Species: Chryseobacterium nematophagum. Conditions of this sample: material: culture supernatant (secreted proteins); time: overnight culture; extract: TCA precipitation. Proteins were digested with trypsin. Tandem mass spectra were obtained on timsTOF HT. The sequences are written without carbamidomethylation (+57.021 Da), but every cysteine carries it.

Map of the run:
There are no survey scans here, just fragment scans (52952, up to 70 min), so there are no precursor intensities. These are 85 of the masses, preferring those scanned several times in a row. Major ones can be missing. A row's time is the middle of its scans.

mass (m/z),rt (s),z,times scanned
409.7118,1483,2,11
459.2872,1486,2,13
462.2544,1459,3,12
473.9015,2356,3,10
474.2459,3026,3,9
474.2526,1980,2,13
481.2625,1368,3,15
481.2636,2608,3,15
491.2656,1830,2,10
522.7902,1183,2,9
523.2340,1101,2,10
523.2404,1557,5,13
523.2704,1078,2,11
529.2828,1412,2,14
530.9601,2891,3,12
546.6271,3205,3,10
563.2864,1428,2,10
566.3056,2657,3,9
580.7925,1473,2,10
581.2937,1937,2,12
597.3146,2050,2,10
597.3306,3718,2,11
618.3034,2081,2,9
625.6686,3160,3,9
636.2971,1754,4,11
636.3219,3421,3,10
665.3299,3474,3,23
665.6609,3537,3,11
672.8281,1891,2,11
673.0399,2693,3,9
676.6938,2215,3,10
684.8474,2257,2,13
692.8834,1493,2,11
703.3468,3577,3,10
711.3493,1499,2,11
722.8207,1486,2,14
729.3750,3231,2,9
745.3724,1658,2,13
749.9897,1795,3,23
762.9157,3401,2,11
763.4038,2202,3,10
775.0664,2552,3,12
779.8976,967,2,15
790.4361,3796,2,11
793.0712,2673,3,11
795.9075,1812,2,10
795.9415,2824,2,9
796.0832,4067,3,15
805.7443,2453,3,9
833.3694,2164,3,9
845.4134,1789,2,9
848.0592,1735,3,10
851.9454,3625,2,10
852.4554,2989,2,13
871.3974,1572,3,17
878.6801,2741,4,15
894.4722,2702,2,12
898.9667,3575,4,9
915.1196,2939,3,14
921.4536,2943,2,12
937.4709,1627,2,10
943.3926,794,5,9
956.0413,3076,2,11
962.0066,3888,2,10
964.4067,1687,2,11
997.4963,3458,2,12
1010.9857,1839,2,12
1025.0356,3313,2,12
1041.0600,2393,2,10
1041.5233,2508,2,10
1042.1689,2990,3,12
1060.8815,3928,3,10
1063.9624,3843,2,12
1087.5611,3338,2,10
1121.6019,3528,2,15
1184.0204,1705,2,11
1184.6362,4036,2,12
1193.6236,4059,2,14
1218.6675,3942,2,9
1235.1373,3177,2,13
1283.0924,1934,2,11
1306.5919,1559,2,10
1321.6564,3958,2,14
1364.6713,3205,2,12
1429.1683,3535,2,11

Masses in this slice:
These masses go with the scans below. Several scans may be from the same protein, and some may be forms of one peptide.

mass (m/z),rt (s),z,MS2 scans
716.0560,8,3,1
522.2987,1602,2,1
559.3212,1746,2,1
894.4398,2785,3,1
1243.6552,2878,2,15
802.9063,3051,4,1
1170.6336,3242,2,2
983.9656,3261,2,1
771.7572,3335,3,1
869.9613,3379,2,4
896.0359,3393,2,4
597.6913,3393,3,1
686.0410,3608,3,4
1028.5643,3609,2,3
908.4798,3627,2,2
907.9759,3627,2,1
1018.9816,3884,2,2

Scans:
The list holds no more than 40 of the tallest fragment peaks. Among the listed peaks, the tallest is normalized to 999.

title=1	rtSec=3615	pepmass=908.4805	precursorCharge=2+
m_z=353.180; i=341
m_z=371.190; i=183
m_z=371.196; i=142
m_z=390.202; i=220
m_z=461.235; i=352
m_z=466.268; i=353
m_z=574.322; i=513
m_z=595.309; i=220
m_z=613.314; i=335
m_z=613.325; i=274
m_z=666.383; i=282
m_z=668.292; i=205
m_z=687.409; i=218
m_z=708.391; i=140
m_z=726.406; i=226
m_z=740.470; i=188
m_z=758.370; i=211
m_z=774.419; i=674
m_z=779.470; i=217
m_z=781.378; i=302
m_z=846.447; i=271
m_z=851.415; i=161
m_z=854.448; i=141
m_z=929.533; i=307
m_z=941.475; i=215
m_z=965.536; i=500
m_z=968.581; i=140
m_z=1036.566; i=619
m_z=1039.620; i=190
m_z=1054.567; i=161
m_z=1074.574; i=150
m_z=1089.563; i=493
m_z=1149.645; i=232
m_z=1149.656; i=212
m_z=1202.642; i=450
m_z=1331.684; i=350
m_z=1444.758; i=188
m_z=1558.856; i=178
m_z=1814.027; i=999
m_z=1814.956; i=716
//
Proposed peptides:
* EQLLEICELILAENK picked at isotope +1 (prob. 90%)
Protein: Aminotransferase class I/II-fold pyridoxal phosphate-dependent enzyme (D1632_11650, A0A3M7L6C9)
Labelled peaks: 1814.956 is prec, 574.322 is y5, 1089.563 is y9, 1202.642 is y10, 466.268 is b4-18, 461.235 is y4, 1331.684 is y11, 353.180 is b3-18, 613.314 is b5, 929.533 is y8, 726.406 is b6, 390.202 is y3, 595.309 is b5-18, 687.409 is y6, 1444.758 is y12, 371.190 is b3, 708.391 is b6-18
Apparently also in the isolation window: VFEEYLAGELGSLVYK, 2+, precursor 908.98. Ions: 666.383 is y6, 668.292 is b5, 779.470 is y7, 781.378 is b6, 965.536 is y9, 1036.566 is y10, 1149.656 is y11

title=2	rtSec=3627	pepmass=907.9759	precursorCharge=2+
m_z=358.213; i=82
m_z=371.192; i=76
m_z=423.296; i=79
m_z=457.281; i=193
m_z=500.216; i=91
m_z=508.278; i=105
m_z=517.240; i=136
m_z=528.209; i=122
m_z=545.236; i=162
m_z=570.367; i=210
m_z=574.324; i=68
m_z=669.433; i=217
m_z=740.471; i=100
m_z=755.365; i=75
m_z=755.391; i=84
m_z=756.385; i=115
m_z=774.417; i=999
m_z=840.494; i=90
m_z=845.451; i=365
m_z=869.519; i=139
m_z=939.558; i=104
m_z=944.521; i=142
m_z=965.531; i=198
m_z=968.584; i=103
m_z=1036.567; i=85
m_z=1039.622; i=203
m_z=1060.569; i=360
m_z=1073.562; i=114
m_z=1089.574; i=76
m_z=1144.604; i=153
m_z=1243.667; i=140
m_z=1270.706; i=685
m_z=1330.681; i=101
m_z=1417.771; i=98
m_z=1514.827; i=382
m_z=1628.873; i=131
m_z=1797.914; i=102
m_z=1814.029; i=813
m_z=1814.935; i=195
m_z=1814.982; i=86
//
Proposed peptides:
* ADNPFPLPVDQIVFDK (prob. 90%)
Protein: NUDIX hydrolase (D1632_09770, A0A3M7LAW0)
Labelled peaks: 1270.706 is y11, 1514.827 is y13, 1060.569 is y9, 1814.935 is prec, 545.236 is b5, 517.240 is a5, 1628.873 is y14, 528.209 is b5-17, 508.278 is y4, 1417.771 is y12, 358.213 is int. FPL

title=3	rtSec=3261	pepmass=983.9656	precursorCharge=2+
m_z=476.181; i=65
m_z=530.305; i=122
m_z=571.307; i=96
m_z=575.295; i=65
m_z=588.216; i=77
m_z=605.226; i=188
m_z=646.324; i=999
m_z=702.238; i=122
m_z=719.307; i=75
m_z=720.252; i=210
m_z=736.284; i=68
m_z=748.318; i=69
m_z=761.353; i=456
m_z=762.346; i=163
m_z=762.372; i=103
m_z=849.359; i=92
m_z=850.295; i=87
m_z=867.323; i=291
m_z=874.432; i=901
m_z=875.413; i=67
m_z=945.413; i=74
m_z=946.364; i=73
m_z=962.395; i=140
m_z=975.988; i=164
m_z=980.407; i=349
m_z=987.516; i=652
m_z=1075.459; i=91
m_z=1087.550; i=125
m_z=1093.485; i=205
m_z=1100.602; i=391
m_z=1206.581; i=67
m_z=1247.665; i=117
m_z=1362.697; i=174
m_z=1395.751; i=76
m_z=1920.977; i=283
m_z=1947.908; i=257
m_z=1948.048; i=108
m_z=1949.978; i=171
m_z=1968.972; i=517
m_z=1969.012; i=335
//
Proposed peptides:
* MTNEEDFLILDPCIEK (prob. 99%)
Protein: NUDIX hydrolase (D1632_09770, A0A3M7LAW0)
Labelled peaks: 646.324 is y5, 874.432 is y7, 987.516 is y8, 761.353 is y6, 1100.602 is y9, 980.407 is b8, 867.323 is b7, 720.252 is b6, 1093.485 is b9, 605.226 is b5, 1362.697 is y11, 962.395 is b8-18, 702.238 is b6-18, 1247.665 is y10, 1075.459 is b9-18, 850.295 is b7-17, 1206.581 is b10, 476.181 is b4

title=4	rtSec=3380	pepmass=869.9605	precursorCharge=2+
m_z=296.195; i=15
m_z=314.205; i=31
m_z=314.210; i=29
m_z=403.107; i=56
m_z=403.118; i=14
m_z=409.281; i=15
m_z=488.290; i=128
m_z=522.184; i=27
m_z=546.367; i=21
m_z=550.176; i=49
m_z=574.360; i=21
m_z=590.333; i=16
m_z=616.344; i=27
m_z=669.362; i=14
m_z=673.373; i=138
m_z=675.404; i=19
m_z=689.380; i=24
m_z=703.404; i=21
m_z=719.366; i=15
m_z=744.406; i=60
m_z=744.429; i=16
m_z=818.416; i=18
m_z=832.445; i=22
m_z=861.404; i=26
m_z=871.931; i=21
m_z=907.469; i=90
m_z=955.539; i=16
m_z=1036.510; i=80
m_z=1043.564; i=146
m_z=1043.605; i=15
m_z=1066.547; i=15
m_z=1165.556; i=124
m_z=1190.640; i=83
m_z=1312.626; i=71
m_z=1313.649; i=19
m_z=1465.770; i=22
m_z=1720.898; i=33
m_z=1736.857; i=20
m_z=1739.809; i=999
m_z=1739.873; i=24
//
Proposed peptides:
* VLTLFEEYAGQPLMK (prob. 99%)
Protein: NUDIX hydrolase (D1632_09770, A0A3M7LAW0)
Labelled peaks: 673.373 is y6, 488.290 is y4, 1165.556 is y10, 907.469 is y8, 1036.510 is y9, 1312.626 is y11, 744.406 is y7, 314.205 is b3, 616.344 is y5, 832.445 is b7, 546.367 is a5, 574.360 is b5, 703.404 is b6, 675.404 is a6, 409.281 is b4-18, 1066.547 is b9, 296.195 is b3-18

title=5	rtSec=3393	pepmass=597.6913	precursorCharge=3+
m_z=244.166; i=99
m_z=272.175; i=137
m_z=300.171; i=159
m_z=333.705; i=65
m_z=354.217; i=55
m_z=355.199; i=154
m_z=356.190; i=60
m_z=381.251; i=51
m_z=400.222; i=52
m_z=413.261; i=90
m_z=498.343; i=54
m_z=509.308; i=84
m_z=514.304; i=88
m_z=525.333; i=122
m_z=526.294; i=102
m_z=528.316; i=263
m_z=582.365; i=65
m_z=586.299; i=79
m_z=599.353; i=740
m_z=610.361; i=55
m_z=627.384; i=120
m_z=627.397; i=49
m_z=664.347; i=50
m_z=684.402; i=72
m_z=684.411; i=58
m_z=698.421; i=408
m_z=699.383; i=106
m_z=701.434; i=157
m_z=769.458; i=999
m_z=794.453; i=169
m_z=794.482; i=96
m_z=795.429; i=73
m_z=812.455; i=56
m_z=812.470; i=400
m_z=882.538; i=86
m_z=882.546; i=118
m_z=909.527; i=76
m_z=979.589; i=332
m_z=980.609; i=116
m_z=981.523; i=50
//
Proposed peptides:
* WILLTGQPIAVAGVQPK (prob. 99%)
Protein: Rieske domain-containing protein (D1631_00695, A0A3M7TC62)
Labelled peaks: 769.458 is y8, 599.353 is y6, 698.421 is y7, 812.470 is b7, 979.589 is y10, 528.316 is y5, 794.453 is b7-18, 300.171 is b2, 355.199 is y3-17, 272.175 is a2, 627.384 is b5, 244.166 is y2, 794.482 is y16-17^2, 413.261 is b3, 882.538 is y9, 509.308 is int. PIAVAG, 909.527 is b8, 684.411 is b6, 354.217 is y3-18, 400.222 is int. LTGQ, 381.251 is int. PIAV

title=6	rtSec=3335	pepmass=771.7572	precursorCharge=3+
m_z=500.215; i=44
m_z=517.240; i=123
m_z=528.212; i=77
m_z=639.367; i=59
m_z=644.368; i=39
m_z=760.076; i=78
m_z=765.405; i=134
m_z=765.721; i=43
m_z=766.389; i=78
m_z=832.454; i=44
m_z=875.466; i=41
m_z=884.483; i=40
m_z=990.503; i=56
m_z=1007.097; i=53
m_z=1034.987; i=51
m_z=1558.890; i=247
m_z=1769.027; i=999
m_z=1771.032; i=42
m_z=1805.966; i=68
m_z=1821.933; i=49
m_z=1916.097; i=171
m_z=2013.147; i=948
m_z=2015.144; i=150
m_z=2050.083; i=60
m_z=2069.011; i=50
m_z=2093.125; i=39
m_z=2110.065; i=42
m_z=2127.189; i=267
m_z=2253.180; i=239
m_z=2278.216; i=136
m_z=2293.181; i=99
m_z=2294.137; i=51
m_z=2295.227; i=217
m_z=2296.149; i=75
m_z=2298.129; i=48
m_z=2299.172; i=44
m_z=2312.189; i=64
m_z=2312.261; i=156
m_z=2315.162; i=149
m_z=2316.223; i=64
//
Compared with scan 2, the neutral mass is about 498.31 Da heavier. Shifted by that mass: scan 2's y9 to 1558.890 (y13 here), y11 to 1769.027 (y15 here), y12 to 1916.097 (y16 here), y13 to 2013.147 (y17 here), y14 to 2127.189 (y18 here).
Proposed peptides:
* ADNPFPLPVDQIVFDKLKEK (prob. 90%)
Protein: NUDIX hydrolase (D1632_09770, A0A3M7LAW0)
Labelled peaks: 1769.027 is y15, 2013.147 is y17, 2127.189 is y18, 1558.890 is y13, 1916.097 is y16, 528.212 is b5-17

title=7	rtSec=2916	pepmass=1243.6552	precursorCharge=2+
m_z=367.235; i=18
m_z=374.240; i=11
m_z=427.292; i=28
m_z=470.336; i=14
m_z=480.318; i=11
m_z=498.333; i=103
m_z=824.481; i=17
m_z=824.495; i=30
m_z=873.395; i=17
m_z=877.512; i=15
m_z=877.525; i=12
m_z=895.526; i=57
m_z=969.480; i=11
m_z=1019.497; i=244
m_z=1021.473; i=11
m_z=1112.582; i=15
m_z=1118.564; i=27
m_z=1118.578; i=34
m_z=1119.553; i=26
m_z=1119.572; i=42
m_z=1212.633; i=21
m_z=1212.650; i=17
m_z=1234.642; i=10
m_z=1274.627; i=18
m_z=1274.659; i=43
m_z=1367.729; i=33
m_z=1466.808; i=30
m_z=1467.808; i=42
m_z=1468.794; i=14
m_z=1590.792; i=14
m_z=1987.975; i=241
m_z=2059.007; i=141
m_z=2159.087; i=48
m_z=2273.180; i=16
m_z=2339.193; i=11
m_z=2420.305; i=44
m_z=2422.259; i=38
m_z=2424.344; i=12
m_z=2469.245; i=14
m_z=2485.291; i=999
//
Proposed peptides: unknown
A peptide near this m/z would explain some peaks: TLIVAPQTAGCVGVVPM[Oxidation]QCLQVK, 2+, precursor 1243.15. Ions: 374.240 is y3, 427.292 is b4, 895.526 is b9, 1019.497 is y8, 1112.582 is b11, 1118.564 is y9, 1274.659 is y11, 1367.729 is b14, 1466.808 is b15, 1987.975 is y18, 2059.007 is y19, 2339.193 is b22

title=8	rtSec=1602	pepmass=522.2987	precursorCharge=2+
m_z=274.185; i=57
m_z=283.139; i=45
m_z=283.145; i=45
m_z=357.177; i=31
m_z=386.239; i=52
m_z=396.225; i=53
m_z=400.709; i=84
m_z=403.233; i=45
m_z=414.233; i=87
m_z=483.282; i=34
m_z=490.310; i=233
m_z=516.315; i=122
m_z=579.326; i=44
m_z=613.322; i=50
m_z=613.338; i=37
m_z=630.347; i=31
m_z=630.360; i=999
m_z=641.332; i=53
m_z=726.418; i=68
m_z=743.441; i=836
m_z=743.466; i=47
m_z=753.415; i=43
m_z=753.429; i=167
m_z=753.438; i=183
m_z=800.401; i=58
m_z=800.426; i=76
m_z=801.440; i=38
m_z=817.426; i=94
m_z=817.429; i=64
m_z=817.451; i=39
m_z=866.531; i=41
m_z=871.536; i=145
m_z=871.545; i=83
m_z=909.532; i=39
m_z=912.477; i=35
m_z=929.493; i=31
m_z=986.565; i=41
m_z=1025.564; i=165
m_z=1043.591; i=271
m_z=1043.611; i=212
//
Proposed peptides:
* IDKGNELVR (prob. 90%)
Protein: HD domain-containing protein (D1631_07055, A0A3M7TDN9)
Labelled peaks: 630.360 is y5, 1043.591 is prec, 516.315 is y4, 414.233 is b4, 274.185 is y2, 396.225 is b4-18, 386.239 is a4, 613.338 is y5-17, 912.477 is y8-18, 357.177 is int. NEL

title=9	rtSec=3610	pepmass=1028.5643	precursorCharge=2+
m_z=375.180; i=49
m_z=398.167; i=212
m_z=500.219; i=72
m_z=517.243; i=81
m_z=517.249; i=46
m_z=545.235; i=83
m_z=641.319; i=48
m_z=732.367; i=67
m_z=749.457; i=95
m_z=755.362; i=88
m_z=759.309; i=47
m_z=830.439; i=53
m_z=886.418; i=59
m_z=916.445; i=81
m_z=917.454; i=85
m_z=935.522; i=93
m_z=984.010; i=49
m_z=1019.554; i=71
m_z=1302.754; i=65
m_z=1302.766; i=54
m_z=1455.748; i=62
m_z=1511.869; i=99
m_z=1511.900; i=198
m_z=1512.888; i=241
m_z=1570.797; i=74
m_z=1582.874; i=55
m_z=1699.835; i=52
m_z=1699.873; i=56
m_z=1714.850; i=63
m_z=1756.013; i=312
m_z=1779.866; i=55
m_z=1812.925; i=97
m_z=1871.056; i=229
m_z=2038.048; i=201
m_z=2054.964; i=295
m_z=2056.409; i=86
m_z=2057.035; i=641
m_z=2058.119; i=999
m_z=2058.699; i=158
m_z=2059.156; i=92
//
Against scan 2, this peptide measures about 241.18 Da heavier. Recurring here: that scan's b5. Moved by the same mass: that scan's y4 to 749.457 (y6 here), y11 to 1511.869 (y13 here), y13 to 1756.013 (y15 here).
Proposed peptides:
* ADNPFPLPVDQIVFDKLK (prob. 90%)
Protein: NUDIX hydrolase (D1632_09770, A0A3M7LAW0)
Labelled peaks: 1756.013 is y15, 398.167 is b4, 1511.869 is y13, 749.457 is y6, 935.522 is y16^2, 755.362 is b7, 545.235 is b5, 517.243 is a5, 1019.554 is prec-18^2, 1779.866 is b16-17

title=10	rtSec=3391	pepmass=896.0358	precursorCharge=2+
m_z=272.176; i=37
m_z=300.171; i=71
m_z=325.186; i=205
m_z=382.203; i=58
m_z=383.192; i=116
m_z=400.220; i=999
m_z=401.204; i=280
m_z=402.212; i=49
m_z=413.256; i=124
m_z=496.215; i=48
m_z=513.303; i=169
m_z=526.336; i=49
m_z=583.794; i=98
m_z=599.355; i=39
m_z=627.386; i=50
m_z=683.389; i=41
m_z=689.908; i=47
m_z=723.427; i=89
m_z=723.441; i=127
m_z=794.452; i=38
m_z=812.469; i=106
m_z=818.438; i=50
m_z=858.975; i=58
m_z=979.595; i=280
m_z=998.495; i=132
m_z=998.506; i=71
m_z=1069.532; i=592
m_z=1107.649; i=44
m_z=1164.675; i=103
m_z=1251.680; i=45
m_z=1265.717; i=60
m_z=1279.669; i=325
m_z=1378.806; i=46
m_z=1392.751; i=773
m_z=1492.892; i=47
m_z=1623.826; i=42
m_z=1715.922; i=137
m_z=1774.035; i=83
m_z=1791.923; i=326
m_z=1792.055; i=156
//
Same neutral mass as scan 5, in a different charge state and at about the same time. Recurring here: that scan's b2, b3, b5, b7, y6 and y10.
Proposed peptides:
* WILLTGQPIAVAGVQPK (prob. 90%)
Protein: Rieske domain-containing protein (D1631_00695, A0A3M7TC62)
Labelled peaks: 979.595 is y10, 413.256 is b3, 812.469 is b7, 1164.675 is y12, 300.171 is b2, 1265.717 is y13, 627.386 is b5, 526.336 is b4, 689.908 is y14^2, 1378.806 is y14, 1107.649 is y11, 599.355 is y6, 794.452 is b7-18, 272.176 is a2

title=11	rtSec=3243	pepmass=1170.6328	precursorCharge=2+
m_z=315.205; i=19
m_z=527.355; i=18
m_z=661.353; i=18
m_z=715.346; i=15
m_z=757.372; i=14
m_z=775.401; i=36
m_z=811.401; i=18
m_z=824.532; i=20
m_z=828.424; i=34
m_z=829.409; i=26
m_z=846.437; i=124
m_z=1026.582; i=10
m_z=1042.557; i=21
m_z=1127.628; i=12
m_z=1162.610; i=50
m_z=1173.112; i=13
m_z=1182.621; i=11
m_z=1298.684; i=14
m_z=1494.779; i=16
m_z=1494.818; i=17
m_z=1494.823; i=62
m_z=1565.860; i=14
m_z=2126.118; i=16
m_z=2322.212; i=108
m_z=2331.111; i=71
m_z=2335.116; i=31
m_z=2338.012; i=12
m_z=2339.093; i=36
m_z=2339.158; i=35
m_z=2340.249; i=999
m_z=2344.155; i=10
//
Proposed peptides:
* LTLDFANAPVGNTSDPTVLVAPK (prob. 90%)
Protein: Aromatic hydrocarbon degradation protein (D1632_02810, A0A3M7LDW7)
Labelled peaks: 2340.249 is prec, 846.437 is b8, 775.401 is b7, 828.424 is b8-18, 829.409 is b8-17, 1042.557 is b10, 824.532 is y8, 315.205 is y3, 527.355 is y5, 661.353 is b6, 1494.818 is y15, 2126.118 is y21, 1298.684 is y13, 1565.860 is y16, 1127.628 is y11, 1026.582 is y10

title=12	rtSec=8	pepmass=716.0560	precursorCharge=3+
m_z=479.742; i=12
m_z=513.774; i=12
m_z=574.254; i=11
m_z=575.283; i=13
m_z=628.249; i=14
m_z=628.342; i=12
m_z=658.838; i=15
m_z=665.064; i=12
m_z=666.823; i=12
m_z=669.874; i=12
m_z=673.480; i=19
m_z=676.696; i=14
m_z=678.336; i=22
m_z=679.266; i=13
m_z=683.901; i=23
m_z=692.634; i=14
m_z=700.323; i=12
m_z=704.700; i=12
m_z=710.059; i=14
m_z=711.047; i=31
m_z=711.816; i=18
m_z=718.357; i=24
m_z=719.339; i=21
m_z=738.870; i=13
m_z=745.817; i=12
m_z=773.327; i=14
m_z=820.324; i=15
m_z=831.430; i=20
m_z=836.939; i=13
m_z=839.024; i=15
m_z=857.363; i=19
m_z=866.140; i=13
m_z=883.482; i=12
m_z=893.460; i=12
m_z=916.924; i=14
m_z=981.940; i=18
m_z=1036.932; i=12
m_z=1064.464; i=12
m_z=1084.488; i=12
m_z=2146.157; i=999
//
Proposed peptides:
* VRDFAEIKGNGEIEINITK (prob. 60%)
Protein: Holliday junction branch migration complex subunit RuvB (ruvB, A0A3M7TJ20), if the peptide is right
Labelled peaks: 2146.157 is prec, 718.357 is b6, 831.430 is b7, 658.838 is b12^2, 710.059 is prec-18^3, 893.460 is b16^2

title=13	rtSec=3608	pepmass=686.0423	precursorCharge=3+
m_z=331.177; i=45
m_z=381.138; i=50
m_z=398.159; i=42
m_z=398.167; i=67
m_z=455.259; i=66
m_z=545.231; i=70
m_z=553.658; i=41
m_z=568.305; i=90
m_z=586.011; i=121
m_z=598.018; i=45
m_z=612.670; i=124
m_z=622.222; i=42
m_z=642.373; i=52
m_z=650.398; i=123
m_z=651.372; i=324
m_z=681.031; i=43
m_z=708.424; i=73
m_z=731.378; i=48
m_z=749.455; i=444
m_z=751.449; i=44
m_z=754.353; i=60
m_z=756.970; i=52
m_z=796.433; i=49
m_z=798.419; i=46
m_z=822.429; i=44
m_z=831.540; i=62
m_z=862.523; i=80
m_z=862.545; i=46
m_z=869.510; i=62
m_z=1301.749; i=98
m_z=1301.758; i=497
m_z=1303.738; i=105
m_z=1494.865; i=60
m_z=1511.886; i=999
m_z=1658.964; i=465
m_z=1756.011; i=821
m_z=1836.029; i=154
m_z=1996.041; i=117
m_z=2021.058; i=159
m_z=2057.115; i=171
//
The same neutral mass as scan 9, in a different charge state and at about the same time. Shared peaks include that scan's b4, b5, y6, y13 and y15.
Proposed peptides:
* ADNPFPLPVDQIVFDKLK (prob. 90%)
Protein: NUDIX hydrolase (D1632_09770, A0A3M7LAW0)
Labelled peaks: 1511.886 is y13, 1756.011 is y15, 1658.964 is y14, 749.455 is y6, 651.372 is y11^2, 650.398 is y5, 586.011 is y15^3, 1301.749 is y11, 545.231 is b5, 398.167 is b4, 869.510 is y15-18^2, 1494.865 is y13-17, 642.373 is y11-18^2, 381.138 is b4-17, 862.545 is y7

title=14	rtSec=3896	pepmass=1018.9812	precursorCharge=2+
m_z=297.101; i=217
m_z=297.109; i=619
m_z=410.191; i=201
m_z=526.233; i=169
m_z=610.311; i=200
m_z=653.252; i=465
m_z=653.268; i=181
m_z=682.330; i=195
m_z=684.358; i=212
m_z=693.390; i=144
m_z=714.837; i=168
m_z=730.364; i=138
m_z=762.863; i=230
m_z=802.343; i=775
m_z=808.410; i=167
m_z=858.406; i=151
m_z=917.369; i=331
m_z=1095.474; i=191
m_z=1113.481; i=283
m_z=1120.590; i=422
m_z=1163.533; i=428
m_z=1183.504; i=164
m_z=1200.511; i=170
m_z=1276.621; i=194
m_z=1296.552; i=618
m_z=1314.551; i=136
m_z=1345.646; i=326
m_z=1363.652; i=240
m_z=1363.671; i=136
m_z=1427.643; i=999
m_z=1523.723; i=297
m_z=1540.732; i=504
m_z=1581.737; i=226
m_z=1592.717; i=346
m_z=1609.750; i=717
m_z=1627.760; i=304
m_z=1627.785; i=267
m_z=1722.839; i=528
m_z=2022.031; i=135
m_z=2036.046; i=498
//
Proposed peptides:
* TYPYNYDPVSNILSIYN[Deamidated] (prob. 99%)
Protein: Rieske domain-containing protein (D1631_00695, A0A3M7TC62)
Labelled peaks: 1427.643 is b12, 802.343 is b6, 1609.750 is b14-18, 297.109 is y2, 1296.552 is b11-18, 1722.839 is b15-18, 1540.732 is b13, 653.252 is int. PYNYD, 1120.590 is y10, 917.369 is b7, 1627.760 is b14, 1523.723 is b13-17, 1113.481 is b9, 410.191 is y3, 610.311 is y5, 1095.474 is b9-18, 1200.511 is b10, 1183.504 is b10-17, 1314.551 is b11

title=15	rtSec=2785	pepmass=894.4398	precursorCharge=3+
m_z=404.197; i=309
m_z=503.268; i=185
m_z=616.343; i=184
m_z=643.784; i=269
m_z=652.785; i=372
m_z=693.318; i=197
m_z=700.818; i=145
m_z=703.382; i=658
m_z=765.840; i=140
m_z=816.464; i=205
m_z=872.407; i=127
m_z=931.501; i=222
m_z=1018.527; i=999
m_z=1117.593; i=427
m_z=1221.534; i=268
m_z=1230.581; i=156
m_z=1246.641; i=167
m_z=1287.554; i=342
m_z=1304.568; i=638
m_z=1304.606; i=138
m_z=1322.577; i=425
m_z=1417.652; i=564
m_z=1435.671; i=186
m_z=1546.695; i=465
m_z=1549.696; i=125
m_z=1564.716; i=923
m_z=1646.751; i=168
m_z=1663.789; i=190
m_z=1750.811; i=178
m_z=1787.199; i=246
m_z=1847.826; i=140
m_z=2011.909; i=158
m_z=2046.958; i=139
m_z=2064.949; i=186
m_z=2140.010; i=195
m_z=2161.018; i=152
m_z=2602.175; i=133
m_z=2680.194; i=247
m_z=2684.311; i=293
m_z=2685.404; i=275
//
Proposed peptides:
* NAPHICPDTNTTLEVSDLSIVCPK (prob. 99%)
Protein: Rieske domain-containing protein (D1631_00695, A0A3M7TC62)
Labelled peaks: 1018.527 is y9, 1564.716 is b14, 703.382 is y6, 1304.568 is b12-18, 1417.652 is b13-18, 1546.695 is b14-18, 1117.593 is y10, 1322.577 is b12, 652.785 is b12-18^2, 404.197 is y3, 1221.534 is b11, 931.501 is y8, 816.464 is y7, 693.318 is b6, 1663.789 is b15, 1435.671 is b13, 503.268 is y4, 616.343 is y5, 1750.811 is b16, 1646.751 is b15-17, 1246.641 is y11, 2161.018 is b20-18, 1847.826 is b17-18

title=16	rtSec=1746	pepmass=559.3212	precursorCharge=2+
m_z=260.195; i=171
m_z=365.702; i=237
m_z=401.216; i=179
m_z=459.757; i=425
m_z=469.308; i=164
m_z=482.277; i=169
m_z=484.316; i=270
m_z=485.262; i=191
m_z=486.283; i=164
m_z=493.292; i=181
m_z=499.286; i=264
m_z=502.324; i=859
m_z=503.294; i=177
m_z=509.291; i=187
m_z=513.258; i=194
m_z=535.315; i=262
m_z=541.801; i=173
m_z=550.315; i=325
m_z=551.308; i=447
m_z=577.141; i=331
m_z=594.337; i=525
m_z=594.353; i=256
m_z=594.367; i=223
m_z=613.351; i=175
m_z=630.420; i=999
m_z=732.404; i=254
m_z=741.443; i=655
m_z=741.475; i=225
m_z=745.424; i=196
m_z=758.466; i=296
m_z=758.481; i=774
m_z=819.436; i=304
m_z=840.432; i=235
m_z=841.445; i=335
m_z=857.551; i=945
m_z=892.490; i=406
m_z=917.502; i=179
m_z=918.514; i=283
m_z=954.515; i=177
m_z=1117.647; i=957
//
Proposed peptides:
* EMVQKLELK (prob. 99%)
Protein: Aromatic hydrocarbon degradation protein (D1632_02810, A0A3M7LDW7)
Labelled peaks: 630.420 is y5, 857.551 is y7, 502.324 is y4, 758.481 is y6, 741.443 is y6-17, 550.315 is prec-18^2, 484.316 is y4-18, 499.286 is int. QKLE, 840.432 is b7-18, 954.515 is b8-17, 260.195 is y2, 486.283 is y8-17^2

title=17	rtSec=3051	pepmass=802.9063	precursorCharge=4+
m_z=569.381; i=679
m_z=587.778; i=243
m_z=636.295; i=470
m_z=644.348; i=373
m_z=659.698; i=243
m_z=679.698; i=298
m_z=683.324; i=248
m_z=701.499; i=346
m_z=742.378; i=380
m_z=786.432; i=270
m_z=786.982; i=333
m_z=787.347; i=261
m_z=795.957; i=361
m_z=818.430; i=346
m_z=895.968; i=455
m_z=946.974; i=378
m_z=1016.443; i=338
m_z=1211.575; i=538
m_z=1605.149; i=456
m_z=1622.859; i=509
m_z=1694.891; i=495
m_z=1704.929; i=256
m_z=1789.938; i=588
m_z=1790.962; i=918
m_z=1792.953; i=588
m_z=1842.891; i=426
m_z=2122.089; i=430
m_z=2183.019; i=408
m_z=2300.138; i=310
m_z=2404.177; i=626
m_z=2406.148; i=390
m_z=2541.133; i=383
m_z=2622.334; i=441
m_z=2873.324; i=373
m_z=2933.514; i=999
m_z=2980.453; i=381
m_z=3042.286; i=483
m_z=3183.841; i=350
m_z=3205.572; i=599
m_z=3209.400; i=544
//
Proposed peptides:
* DCDYVLHLASPFPAQNPKDENEVIIPAR (prob. 90%)
Protein: Aldehyde reductase (D1632_07130, A0A3M7LD64)
Labelled peaks: 2933.514 is y26, 1790.962 is y16, 569.381 is y5, 1622.859 is y14, 636.295 is b11^2, 895.968 is y16^2, 2122.089 is y19, 2541.133 is b22, 1016.443 is b8

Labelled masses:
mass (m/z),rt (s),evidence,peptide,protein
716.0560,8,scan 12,VRDFAEIKGNGEIEINITK (uncertain),"ruvB, if the peptide is right"
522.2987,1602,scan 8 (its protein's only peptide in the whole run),IDKGNELVR,HD domain-containing protein (A0A3M7TDN9) (rests on one peptide)
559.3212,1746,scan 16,EMVQKLELK,Aromatic hydrocarbon degradation protein (A0A3M7LDW7)
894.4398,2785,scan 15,NAPHICPDTNTTLEVSDLSIVCPK,Rieske domain-containing protein (A0A3M7TC62)
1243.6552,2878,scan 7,no label,-
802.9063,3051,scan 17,DCDYVLHLASPFPAQNPKDENEVIIPAR,Aldehyde reductase (A0A3M7LD64)
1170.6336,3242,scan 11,LTLDFANAPVGNTSDPTVLVAPK,Aromatic hydrocarbon degradation protein (A0A3M7LDW7)
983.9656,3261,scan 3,MTNEEDFLILDPCIEK,NUDIX hydrolase (A0A3M7LAW0)
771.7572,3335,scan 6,ADNPFPLPVDQIVFDKLKEK,NUDIX hydrolase (A0A3M7LAW0)
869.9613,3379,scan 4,VLTLFEEYAGQPLMK,NUDIX hydrolase (A0A3M7LAW0)
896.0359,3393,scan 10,WILLTGQPIAVAGVQPK,Rieske domain-containing protein (A0A3M7TC62)
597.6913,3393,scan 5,WILLTGQPIAVAGVQPK,Rieske domain-containing protein (A0A3M7TC62)
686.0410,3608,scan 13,ADNPFPLPVDQIVFDKLK,NUDIX hydrolase (A0A3M7LAW0)
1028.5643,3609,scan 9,ADNPFPLPVDQIVFDKLK,NUDIX hydrolase (A0A3M7LAW0)
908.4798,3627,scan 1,EQLLEICELILAENK picked at isotope +1,Aminotransferase class I/II-fold pyridoxal phosphate-dependent enzyme (A0A3M7L6C9)
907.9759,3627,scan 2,ADNPFPLPVDQIVFDK,NUDIX hydrolase (A0A3M7LAW0)
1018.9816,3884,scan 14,TYPYNYDPVSNILSIYN[Deamidated],Rieske domain-containing protein (A0A3M7TC62)

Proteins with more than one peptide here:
- Scans 2, 3, 4, 6, 9 and 13: 5 peptides of NUDIX hydrolase (D1632_09770, A0A3M7LAW0). These scans cover residues 19-33, 93-108 and 117-136 of its 138 residues.
- Scans 5, 10, 14 and 15: 3 peptides of Rieske domain-containing protein (D1631_00695, A0A3M7TC62). These scans cover residues 88-111 and 116-149 of its 149 residues.
- Scans 11 and 16: 2 peptides of Aromatic hydrocarbon degradation protein (D1632_02810, A0A3M7LDW7). These scans cover residues 130-138 and 286-308 of its 412 residues.